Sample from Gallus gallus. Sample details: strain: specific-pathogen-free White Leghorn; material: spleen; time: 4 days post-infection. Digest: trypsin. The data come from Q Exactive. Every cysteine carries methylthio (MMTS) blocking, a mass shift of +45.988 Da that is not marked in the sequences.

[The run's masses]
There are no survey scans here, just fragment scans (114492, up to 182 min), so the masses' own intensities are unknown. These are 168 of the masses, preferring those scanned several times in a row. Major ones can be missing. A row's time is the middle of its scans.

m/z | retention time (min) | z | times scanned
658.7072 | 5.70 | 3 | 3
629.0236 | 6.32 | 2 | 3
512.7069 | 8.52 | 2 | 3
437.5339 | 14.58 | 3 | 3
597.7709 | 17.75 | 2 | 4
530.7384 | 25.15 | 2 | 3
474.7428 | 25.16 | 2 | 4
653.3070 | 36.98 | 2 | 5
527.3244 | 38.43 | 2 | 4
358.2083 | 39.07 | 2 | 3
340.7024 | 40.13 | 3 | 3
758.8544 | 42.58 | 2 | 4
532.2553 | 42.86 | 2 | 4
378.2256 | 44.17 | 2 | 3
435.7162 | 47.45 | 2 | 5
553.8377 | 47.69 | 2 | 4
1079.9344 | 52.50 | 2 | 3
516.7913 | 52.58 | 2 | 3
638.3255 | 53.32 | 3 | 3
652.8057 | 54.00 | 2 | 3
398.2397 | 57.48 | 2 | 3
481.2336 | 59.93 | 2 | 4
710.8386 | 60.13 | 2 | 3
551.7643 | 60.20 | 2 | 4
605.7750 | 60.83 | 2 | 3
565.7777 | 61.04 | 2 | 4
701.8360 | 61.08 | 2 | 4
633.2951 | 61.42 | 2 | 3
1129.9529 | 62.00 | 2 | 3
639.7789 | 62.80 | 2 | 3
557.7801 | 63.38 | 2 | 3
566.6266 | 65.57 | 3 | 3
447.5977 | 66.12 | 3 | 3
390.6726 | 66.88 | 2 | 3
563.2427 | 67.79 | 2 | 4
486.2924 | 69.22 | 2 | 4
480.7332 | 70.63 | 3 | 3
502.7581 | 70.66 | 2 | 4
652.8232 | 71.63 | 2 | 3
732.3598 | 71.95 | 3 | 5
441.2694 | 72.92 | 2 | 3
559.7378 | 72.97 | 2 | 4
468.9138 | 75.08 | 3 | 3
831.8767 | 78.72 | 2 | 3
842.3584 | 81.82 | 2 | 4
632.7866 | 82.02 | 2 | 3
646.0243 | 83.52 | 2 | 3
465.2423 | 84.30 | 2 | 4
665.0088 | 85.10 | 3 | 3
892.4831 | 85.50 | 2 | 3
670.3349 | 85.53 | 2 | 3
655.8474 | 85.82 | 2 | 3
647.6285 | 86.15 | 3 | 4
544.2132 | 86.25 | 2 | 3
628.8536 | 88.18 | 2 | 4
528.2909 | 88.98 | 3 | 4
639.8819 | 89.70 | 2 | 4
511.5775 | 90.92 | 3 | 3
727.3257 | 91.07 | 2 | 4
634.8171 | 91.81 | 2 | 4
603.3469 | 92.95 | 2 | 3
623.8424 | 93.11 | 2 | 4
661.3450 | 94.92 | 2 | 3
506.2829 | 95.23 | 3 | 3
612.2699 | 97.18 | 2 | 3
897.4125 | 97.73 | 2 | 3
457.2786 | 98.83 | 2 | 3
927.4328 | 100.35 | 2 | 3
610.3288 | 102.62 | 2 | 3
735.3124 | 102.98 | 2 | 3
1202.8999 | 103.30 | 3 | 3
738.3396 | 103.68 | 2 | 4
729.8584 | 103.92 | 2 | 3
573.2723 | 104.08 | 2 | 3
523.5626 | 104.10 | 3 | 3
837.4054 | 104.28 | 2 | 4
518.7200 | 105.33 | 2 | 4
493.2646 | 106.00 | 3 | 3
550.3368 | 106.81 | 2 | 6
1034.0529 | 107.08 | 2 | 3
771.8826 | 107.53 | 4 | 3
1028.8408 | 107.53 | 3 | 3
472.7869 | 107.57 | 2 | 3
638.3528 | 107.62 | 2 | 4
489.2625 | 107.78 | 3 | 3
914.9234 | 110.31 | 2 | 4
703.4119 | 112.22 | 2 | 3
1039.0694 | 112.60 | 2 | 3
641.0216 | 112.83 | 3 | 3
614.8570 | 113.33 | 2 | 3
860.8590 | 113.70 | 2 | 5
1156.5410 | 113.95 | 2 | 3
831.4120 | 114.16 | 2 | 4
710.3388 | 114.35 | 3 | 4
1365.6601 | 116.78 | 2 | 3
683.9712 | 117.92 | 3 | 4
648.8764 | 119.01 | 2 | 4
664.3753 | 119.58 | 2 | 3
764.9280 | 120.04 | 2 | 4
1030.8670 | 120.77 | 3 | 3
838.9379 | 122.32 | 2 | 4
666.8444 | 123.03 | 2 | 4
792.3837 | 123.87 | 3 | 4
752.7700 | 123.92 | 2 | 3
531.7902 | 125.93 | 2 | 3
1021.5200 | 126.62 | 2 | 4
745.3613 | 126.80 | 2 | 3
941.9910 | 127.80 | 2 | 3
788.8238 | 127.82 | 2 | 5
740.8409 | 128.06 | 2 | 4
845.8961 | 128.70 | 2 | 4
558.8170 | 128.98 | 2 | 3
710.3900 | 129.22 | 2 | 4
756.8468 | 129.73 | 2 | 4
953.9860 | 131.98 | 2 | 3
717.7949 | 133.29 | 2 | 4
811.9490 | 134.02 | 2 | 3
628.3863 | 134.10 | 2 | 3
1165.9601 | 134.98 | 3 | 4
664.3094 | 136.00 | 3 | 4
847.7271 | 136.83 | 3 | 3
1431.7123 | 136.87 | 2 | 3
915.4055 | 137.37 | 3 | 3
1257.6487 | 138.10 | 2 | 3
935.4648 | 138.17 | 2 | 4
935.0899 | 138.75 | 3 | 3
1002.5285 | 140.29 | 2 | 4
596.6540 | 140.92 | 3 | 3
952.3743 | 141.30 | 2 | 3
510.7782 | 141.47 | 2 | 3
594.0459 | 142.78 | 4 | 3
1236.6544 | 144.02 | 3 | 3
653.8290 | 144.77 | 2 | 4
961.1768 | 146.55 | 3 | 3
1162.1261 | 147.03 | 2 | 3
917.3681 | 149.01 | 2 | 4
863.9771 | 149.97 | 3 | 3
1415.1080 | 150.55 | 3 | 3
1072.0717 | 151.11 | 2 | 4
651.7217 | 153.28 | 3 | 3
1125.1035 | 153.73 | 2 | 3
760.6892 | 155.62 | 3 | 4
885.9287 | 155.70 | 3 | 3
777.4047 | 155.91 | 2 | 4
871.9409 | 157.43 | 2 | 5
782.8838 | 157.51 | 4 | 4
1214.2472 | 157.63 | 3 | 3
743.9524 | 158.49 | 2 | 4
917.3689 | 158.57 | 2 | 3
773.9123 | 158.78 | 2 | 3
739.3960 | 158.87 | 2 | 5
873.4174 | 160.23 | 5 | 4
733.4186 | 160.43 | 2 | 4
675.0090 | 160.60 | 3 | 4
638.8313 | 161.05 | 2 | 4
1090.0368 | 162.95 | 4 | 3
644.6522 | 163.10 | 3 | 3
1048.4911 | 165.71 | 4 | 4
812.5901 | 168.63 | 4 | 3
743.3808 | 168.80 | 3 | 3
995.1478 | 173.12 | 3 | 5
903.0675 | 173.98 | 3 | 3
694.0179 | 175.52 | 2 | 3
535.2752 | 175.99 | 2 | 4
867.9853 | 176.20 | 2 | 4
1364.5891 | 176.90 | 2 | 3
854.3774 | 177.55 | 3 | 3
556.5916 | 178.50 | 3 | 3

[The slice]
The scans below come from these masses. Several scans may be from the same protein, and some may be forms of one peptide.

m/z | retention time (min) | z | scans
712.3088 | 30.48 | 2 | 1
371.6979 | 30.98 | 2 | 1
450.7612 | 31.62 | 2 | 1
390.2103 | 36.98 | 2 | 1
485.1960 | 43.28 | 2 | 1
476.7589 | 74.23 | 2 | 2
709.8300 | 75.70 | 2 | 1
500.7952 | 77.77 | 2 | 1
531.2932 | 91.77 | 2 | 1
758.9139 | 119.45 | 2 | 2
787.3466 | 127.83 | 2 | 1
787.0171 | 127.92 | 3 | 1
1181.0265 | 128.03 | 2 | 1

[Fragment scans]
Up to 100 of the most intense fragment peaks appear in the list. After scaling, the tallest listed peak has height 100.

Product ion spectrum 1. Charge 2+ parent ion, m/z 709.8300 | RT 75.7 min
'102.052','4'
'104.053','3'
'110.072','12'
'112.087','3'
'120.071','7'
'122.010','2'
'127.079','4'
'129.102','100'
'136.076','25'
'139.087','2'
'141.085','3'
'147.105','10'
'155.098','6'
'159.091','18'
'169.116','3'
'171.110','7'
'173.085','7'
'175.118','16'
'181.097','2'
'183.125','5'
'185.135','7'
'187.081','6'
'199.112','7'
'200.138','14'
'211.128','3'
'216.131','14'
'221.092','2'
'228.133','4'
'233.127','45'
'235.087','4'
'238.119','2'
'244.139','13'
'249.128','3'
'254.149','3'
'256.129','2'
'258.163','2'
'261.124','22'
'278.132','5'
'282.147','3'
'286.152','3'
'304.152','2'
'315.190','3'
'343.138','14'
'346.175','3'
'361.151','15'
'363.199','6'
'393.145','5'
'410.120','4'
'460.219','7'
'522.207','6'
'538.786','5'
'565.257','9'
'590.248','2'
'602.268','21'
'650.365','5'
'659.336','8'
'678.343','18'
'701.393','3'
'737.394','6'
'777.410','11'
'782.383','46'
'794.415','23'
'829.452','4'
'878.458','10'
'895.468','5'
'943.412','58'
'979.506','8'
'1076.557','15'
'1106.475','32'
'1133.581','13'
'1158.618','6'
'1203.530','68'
Assigned peaks:
y1 +R	175.118
y5	650.365
y6 +S	737.394
y7 +G	794.415
y8 +C	943.412
y9 +Y	1106.475
y10 +P	1203.530
y10++	602.268
b2 +SK	216.131
y2-NH3	286.152
int. PYC	410.120
imm. R-NH3	112.087
imm. Y	136.076
Potential peptides: {"SKPYCGSSLFQR": "99%"}
Protein: Uncharacterized protein (LOC769729, A0A8V0XN83)
Likely co-fragmented peptide: GDIGPTTVLSDSTR/2 at m/z 709.86, with y3 363.199, y5 565.257, y6 678.343, y7 777.410, y8 878.458, y9 979.506, y10 1076.557, y11 1133.581

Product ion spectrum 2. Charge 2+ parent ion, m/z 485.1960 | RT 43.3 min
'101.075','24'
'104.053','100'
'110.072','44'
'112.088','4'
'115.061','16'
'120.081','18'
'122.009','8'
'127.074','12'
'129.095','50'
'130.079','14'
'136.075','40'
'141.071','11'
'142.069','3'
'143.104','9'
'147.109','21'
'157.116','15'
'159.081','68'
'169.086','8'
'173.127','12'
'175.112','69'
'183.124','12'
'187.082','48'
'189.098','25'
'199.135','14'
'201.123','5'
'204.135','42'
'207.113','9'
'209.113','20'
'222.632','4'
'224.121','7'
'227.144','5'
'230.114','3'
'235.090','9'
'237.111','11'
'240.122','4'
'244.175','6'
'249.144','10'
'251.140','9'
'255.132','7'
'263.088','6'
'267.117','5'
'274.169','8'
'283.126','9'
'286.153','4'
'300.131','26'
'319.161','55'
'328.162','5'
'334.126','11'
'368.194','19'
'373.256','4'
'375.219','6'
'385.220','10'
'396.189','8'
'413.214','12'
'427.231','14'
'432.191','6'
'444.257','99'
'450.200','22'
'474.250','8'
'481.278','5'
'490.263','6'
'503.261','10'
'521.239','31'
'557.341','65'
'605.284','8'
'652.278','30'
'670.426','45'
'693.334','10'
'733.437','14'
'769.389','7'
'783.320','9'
Assigned peaks:
y2 +GK	204.135
y3 +N(deam)	319.161
y4 +M	450.200
y5 +A	521.239
y6 +M	652.278
y7 +M	783.320
y4-H2O	432.191
int. AMM	334.126
imm. M	104.053
Potential peptides: {"DAMMAMN(deam)GK": "99%"}
Protein: RNA binding motif (RNP1, RRM) protein 3 (RBM3, A0A8V1AH21)

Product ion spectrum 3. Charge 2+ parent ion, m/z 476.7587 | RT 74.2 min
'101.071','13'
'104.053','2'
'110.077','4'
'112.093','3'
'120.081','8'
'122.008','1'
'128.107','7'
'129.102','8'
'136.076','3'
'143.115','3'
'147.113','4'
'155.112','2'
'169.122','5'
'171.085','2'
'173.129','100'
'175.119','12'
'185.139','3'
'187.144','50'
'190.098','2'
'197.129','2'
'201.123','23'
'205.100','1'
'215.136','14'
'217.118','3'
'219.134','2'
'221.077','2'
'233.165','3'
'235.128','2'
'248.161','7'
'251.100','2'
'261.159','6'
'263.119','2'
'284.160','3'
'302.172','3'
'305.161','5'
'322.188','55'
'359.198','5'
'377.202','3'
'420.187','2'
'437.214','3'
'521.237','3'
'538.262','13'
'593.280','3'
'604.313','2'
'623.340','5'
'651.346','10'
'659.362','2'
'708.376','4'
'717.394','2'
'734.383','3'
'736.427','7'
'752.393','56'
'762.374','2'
Assigned peaks:
y1 +R	175.119
y2 +F	322.188
y3 +D	437.214
y4 +T	538.262
y5 +L	651.346
y6 +T	752.393
b2 +TV	201.123
b3 +T	302.172
y2-NH3	305.161
y3-NH3	420.187
y4-NH3	521.237
y6-H2O	734.383
b3-H2O	284.160
a2	173.129
imm. F	120.081
Potential peptides: {"TVTLTDFR": "99%"}
Protein: Uncharacterized protein (LOC769729, A0A8V0XN83)

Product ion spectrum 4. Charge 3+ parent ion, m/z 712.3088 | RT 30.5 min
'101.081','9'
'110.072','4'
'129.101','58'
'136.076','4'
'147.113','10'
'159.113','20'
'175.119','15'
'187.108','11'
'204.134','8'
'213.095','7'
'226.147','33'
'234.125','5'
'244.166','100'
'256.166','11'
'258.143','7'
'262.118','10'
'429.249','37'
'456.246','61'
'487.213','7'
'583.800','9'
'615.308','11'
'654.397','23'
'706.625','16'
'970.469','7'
Assigned peaks:
y1 +K	147.113
y2 +G	204.134
y4 +PQ	429.249
y6 +PK	654.397
b2 +KE	258.143
b4 +ND	487.213
b5 +K	615.308
y1-H2O	129.101
y2-NH3	187.108
p-NH3+++	706.625
Potential peptides: {"KENDKPCNDNCQPKPQGK": "90%"}
Protein: Uncharacterized protein (LOC769729, A0A8V0XN83)

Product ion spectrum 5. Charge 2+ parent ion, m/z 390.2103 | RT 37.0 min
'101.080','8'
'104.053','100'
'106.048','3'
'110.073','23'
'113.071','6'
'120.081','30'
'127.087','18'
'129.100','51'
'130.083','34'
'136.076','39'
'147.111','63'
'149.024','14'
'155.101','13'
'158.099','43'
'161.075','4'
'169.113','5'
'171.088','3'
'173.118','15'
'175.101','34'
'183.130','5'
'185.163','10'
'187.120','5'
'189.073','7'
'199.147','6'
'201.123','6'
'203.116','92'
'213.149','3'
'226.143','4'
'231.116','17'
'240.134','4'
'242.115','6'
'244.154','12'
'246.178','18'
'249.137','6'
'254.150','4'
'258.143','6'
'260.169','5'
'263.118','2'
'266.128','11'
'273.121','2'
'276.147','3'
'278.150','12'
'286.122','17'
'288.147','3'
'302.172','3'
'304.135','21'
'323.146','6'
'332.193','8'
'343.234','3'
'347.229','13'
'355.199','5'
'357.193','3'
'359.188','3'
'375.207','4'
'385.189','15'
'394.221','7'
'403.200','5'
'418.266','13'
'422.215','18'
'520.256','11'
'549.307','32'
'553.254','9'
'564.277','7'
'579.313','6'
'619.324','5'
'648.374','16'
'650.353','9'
Assigned peaks:
y1 +K	147.111
y2 +V	246.178
y3 +T	347.229
y4 +A	418.266
y5 +M	549.307
y6 +V	648.374
b2 +MV	231.116
y4-NH3++	201.123
int. MAT-H2O	286.122
int. MAT	304.135
int. VMAT	403.200
imm. M	104.053
Potential peptides: {"MVMATVK": "99%"}
Protein: Large ribosomal subunit protein uL14 (RPL23, A0A8V0ZGP2)

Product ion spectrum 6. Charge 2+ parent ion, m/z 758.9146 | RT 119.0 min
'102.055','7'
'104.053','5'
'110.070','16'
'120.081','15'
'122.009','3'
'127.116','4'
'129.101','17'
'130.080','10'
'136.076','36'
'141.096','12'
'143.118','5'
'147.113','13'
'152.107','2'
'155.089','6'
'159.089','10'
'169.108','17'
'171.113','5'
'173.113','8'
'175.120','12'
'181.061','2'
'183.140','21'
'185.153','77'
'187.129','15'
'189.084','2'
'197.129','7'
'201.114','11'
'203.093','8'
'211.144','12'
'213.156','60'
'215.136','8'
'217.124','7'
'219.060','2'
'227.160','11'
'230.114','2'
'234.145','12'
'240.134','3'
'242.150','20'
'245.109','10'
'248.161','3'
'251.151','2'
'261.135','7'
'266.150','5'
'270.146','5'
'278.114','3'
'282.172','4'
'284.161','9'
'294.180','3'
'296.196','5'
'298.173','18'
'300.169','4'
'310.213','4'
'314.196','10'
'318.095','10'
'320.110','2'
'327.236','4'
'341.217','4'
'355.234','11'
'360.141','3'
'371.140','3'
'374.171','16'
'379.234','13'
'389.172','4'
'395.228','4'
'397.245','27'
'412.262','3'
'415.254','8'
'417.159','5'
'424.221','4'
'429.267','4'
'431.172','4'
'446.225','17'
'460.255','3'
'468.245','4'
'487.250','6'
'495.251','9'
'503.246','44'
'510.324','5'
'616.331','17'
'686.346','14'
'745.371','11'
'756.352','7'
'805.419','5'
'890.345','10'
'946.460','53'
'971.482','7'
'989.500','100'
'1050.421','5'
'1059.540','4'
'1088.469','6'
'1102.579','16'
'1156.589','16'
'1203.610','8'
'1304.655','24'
Assigned peaks:
y1 +K	147.113
y2 +S	234.145
y4 +PD	446.225
y5 +G	503.246
y6 +I	616.331
y7 +E	745.371
y9 +PF	989.500
y9++	495.251
y10 +L	1102.579
b2 +IV	213.156
b4 +TT	415.254
y1-H2O	129.101
y9-H2O	971.482
b3-H2O	296.196
b4-H2O	397.245
b5-H2O	510.324
int. PFE	374.171
imm. E	102.055
imm. F	120.081
Potential peptides: {"IVTTLPFEIGPDSK": "99%"}
Protein: Uncharacterized protein (LOC769729, A0A8V0XN83)

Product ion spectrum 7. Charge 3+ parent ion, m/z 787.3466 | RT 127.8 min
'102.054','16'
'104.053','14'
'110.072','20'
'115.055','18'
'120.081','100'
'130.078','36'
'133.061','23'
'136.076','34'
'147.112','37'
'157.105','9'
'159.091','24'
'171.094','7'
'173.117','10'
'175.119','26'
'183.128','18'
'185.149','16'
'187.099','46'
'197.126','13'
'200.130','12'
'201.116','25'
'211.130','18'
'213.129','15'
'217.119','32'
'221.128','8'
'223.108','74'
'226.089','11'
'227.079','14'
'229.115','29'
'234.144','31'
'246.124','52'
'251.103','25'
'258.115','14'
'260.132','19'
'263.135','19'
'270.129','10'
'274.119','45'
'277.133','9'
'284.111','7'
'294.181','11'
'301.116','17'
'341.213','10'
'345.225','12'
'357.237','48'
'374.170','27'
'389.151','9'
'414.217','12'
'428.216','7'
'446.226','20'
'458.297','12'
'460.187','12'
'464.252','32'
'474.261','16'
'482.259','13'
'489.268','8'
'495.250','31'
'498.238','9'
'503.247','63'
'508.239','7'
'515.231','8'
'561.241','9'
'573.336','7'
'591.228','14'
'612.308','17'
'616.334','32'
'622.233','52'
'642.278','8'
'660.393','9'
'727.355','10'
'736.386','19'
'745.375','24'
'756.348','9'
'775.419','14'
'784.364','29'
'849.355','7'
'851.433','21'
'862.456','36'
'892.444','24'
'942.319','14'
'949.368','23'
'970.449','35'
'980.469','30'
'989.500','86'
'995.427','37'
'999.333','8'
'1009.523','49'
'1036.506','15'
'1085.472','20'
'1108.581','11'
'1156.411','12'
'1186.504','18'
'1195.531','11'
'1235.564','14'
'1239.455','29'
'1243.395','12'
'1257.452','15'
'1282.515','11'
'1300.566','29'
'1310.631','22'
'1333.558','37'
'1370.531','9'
Assigned peaks:
y1 +K	147.112
y2 +S	234.144
y4 +PD	446.226
y5 +G	503.247
y6 +I	616.334
y7 +E	745.375
y8 +F	892.444
y9 +P	989.500
y9++	495.250
y18++	980.469
b2 +SY	251.103
b8	942.319
b10 +VD	1156.411
b11 +T	1257.452
b12 +L	1370.531
y2-NH3	217.119
y4-H2O	428.216
y7-H2O	727.355
b11-H2O	1239.455
a2	223.108
int. PFE	374.170
imm. E	102.054
imm. H	110.072
imm. F	120.081
imm. Y	136.076
Potential peptides: {"SYCFSGHNVDTLPFEIGPDSK picked at isotope +1": "90%"}
Protein: a variant or close relative of Uncharacterized protein (LOC769729, A0A8V0XN83)

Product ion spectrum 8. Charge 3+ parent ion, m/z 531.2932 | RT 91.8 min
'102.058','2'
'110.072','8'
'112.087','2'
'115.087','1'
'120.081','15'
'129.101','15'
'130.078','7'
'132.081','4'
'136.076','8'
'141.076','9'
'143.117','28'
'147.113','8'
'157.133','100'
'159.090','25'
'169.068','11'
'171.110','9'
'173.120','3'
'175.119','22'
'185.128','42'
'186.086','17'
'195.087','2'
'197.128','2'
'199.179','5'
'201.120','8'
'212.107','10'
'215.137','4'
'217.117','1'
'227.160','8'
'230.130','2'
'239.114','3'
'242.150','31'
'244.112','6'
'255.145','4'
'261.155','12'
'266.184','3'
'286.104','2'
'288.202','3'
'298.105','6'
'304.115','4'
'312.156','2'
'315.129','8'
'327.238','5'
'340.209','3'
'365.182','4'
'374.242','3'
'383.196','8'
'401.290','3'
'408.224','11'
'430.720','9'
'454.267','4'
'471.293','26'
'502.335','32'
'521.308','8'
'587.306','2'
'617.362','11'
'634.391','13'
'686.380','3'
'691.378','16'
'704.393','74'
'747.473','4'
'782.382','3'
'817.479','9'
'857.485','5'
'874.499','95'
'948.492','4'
Assigned peaks:
y1 +K	147.113
y2 +N	261.155
y3 +F	408.224
y4 +L	521.308
b2++ +KK	129.101
imm. F	120.081
Potential peptides: {"KKPPQFMVDLFNK": "70%"}
Protein: TGF-beta family profile domain-containing protein (LOC112532694, A0A8V0ZBD9), if the peptide is right

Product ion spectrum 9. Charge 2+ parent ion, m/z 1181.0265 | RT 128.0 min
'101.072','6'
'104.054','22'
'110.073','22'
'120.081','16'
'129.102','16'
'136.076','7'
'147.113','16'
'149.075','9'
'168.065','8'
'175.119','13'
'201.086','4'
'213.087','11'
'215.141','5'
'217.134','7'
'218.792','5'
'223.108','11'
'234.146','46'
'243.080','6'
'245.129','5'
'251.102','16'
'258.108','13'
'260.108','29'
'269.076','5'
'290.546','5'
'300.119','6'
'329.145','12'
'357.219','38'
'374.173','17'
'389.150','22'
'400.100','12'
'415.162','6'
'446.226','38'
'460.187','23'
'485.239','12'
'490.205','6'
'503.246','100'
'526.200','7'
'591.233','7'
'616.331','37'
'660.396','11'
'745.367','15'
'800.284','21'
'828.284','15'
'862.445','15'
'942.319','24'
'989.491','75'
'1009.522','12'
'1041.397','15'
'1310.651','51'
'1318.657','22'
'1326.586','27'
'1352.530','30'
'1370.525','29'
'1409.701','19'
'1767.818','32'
Assigned peaks:
y1 +K	147.113
y2 +S	234.146
y4 +PD	446.226
y5 +G	503.246
y6 +I	616.331
y7 +E	745.367
y9 +PF	989.491
y12 +DTL	1318.657
b2 +SY	251.102
b3 +C	400.100
b7	828.284
b8 +N	942.319
b9 +V	1041.397
b12 +DTL	1370.525
y1-H2O	129.102
y5-H2O	485.239
b12-H2O	1352.530
a2	223.108
a7	800.284
int. PD	213.087
int. TL	215.141
int. PF-CO	217.134
int. PF	245.129
int. PDS	300.119
int. NVD	329.145
int. PFE	374.173
imm. H	110.073
imm. F	120.081
imm. Y	136.076
Potential peptides: {"SYCFSGHNVDTLPFEIGPDSK picked at isotope +2": "99%"}
Protein: a variant or close relative of Uncharacterized protein (LOC769729, A0A8V0XN83)

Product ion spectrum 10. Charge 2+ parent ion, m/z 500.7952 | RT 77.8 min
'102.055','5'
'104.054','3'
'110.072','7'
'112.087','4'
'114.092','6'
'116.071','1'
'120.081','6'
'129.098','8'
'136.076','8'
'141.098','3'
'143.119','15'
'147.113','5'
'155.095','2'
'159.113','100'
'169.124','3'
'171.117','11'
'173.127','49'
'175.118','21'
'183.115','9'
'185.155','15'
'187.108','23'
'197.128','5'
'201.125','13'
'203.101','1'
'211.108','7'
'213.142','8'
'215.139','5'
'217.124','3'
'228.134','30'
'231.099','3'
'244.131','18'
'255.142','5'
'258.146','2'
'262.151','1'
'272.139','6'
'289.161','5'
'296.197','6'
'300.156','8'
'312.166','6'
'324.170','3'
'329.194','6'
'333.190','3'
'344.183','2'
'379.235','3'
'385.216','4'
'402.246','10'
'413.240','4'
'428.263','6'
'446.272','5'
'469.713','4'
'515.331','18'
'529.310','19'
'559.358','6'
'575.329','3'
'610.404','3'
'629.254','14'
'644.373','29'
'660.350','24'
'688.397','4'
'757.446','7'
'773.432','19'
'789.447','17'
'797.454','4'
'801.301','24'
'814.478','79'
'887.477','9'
Assigned peaks:
y1 +R	175.118
y2 +N	289.161
y3 +I	402.246
y4 +I	515.331
y5 +E	644.373
y6++ +L	379.235
y7 +G	814.478
b2 +SV	187.108
b3 +G	244.131
y3-NH3	385.216
y7-NH3	797.454
a2	159.113
int. GLE	300.156
int. GLEI	413.240
imm. E	102.055
imm. R-NH3	112.087
Potential peptides: {"SVGLEIINR": "99%"}
Protein: Uncharacterized protein (LOC769729, A0A8V0XN83)
Likely co-fragmented peptide: LNIMTVGPR/2 at m/z 500.78, with b2 228.134, y3 329.194, y4 428.263, y5 529.310, y6 660.350, y7 773.432, y8 887.477

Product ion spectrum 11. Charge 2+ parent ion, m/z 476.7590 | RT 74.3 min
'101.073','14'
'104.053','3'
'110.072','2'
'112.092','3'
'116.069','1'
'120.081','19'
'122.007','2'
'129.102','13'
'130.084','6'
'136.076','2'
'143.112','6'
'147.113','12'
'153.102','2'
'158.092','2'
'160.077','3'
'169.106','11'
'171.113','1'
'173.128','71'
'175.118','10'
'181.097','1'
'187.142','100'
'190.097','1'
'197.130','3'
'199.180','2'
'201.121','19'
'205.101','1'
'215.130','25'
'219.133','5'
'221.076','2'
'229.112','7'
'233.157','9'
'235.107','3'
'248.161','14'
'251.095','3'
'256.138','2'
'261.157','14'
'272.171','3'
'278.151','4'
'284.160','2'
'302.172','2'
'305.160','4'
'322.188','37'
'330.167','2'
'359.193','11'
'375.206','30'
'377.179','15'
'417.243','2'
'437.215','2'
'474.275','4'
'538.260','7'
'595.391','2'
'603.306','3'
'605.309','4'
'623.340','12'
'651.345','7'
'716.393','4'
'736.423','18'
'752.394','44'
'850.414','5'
Same precursor as scan 3 and at about the same time. Recurring here: scan 3's b2, b3, y1, y2, y3, y4, y5 and y6.
Assigned peaks:
y1 +R	175.118
y2 +F	322.188
y3 +D	437.215
y4 +T	538.260
y5 +L	651.345
y6 +T	752.394
b2 +TV	201.121
b3 +T	302.172
y1-NH3	158.092
y2-NH3	305.160
b3-H2O	284.160
a2	173.128
int. LTD	330.167
imm. F	120.081
Potential peptides: {"TVTLTDFR": "99%"}
Protein: Uncharacterized protein (LOC769729, A0A8V0XN83)

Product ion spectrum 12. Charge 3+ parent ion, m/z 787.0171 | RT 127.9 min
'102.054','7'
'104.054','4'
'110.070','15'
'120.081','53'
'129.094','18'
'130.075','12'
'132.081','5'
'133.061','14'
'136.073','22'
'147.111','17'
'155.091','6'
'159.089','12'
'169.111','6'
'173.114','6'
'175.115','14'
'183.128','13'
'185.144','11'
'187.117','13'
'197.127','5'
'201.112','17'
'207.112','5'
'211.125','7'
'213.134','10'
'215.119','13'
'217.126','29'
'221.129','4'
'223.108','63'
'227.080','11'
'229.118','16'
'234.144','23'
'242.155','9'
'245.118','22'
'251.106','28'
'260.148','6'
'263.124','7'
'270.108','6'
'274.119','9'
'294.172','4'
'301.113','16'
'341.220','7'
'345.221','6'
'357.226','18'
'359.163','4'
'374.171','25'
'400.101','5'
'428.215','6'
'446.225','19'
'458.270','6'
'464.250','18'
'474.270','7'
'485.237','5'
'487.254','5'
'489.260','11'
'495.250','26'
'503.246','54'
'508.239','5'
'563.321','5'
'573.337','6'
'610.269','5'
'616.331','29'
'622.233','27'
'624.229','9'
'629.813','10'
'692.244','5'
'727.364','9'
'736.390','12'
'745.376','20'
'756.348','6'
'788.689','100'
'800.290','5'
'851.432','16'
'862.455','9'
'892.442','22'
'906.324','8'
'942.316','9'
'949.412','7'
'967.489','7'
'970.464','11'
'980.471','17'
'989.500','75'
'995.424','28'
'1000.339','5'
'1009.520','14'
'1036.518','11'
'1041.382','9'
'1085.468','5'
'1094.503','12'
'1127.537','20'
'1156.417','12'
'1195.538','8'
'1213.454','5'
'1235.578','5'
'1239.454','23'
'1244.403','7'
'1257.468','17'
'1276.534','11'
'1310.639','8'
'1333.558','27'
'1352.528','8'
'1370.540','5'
Assigned peaks:
y1 +K	147.111
y2 +S	234.144
y4 +PD	446.225
y5 +G	503.246
y6 +I	616.331
y7 +E	745.376
y8 +F	892.442
y9 +P	989.500
y9++	495.250
y18++	980.471
b2 +SY	251.106
b3 +C	400.101
b8	942.316
b9 +V	1041.382
b10 +D	1156.417
b11 +T	1257.468
b12 +L	1370.540
y4-H2O	428.215
y5-H2O	485.237
y7-H2O	727.364
b11-H2O	1239.454
b12-H2O	1352.528
a2	223.108
int. GPD	270.108
int. PFE	374.171
int. LPFE	487.254
imm. E	102.054
imm. H	110.070
imm. F	120.081
imm. Y	136.073
Potential peptides: {"SYCFSGHNVDTLPFEIGPDSK": "99%"}
Protein: a variant or close relative of Uncharacterized protein (LOC769729, A0A8V0XN83)

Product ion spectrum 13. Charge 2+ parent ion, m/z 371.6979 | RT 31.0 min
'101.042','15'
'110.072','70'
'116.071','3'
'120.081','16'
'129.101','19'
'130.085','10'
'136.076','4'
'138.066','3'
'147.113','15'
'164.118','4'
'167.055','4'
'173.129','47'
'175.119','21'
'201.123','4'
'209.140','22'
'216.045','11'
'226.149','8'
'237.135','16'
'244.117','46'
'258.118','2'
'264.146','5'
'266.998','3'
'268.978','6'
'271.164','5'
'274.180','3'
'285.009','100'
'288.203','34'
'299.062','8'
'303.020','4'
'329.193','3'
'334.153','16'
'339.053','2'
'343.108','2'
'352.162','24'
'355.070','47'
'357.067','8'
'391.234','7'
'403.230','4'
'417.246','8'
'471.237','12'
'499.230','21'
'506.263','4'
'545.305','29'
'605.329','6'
Assigned peaks: nothing assigned
Potential peptides: unassigned

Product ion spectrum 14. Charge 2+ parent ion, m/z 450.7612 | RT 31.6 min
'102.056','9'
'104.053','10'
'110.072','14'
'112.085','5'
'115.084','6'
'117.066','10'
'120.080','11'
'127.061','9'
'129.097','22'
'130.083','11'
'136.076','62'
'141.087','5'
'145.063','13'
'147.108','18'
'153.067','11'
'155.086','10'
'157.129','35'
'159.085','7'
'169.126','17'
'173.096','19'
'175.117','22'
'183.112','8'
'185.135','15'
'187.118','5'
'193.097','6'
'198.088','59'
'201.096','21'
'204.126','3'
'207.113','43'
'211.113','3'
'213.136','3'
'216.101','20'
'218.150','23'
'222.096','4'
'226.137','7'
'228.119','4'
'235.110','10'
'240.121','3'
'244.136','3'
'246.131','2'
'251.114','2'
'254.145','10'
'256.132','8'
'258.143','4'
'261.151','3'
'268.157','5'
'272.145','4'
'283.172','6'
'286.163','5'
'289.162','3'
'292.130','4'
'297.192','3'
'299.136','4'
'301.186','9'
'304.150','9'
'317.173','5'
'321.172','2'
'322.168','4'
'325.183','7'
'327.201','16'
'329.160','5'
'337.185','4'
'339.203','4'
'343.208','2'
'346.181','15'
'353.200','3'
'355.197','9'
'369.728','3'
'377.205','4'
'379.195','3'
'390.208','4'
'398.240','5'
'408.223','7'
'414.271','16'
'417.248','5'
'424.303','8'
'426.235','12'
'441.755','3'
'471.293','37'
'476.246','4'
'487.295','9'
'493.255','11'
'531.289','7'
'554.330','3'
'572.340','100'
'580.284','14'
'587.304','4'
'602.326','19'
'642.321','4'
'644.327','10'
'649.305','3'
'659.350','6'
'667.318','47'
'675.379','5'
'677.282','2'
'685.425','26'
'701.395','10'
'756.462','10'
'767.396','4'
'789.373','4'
Assigned peaks:
y2 +AK	218.150
y4 +PV	414.271
y5 +G	471.293
y6 +T	572.340
y7 +I	685.425
y8 +A	756.462
b2 +GS	145.063
b3 +A	216.101
y6-H2O	554.330
y8-H2O++	369.728
b3-H2O	198.088
a2	117.066
p-H2O++	441.755
int. TGP	256.132
int. TGPV	355.197
Potential peptides: {"GSAITGPVAK": "99%"}
Protein: Large ribosomal subunit protein uL14 (RPL23, A0A8V0ZGP2)
Likely co-fragmented peptide: AYSSFGGGR/2 at m/z 451.21, with b2 235.110, y3 289.162, y4 346.181, y5 493.255, y6 580.284, y7 667.318

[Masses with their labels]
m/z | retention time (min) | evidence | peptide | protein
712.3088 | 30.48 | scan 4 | KENDKPCNDNCQPKPQGK | Uncharacterized protein (A0A8V0XN83)
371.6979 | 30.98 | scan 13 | no label | -
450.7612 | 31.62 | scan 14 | GSAITGPVAK | RPL23
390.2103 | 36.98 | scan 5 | MVMATVK | RPL23
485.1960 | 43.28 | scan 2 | DAMMAMN(deam)GK | RBM3
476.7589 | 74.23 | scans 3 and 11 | TVTLTDFR | Uncharacterized protein (A0A8V0XN83)
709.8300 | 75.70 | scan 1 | SKPYCGSSLFQR | Uncharacterized protein (A0A8V0XN83)
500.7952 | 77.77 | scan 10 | SVGLEIINR | Uncharacterized protein (A0A8V0XN83)
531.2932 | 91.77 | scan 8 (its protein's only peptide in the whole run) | KKPPQFMVDLFNK (uncertain) | TGF-beta family profile domain-containing protein (A0A8V0ZBD9), if the peptide is right (rests on one peptide)
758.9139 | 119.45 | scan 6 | IVTTLPFEIGPDSK | Uncharacterized protein (A0A8V0XN83)
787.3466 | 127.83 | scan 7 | SYCFSGHNVDTLPFEIGPDSK picked at isotope +1 | a variant or close relative of Uncharacterized protein (A0A8V0XN83)
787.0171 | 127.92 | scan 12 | SYCFSGHNVDTLPFEIGPDSK | a variant or close relative of Uncharacterized protein (A0A8V0XN83)
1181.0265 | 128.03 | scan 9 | SYCFSGHNVDTLPFEIGPDSK picked at isotope +2 | a variant or close relative of Uncharacterized protein (A0A8V0XN83)

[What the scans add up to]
- Scans 1, 3, 4, 6, 7, 9, 10, 11 and 12: 6 peptides of Uncharacterized protein (LOC769729, A0A8V0XN83) or of its close relatives.
- Scans 5 and 14: 2 peptides of Large ribosomal subunit protein uL14 (RPL23, A0A8V0ZGP2). These scans cover residues 50-56 and 104-113 of its 130 residues.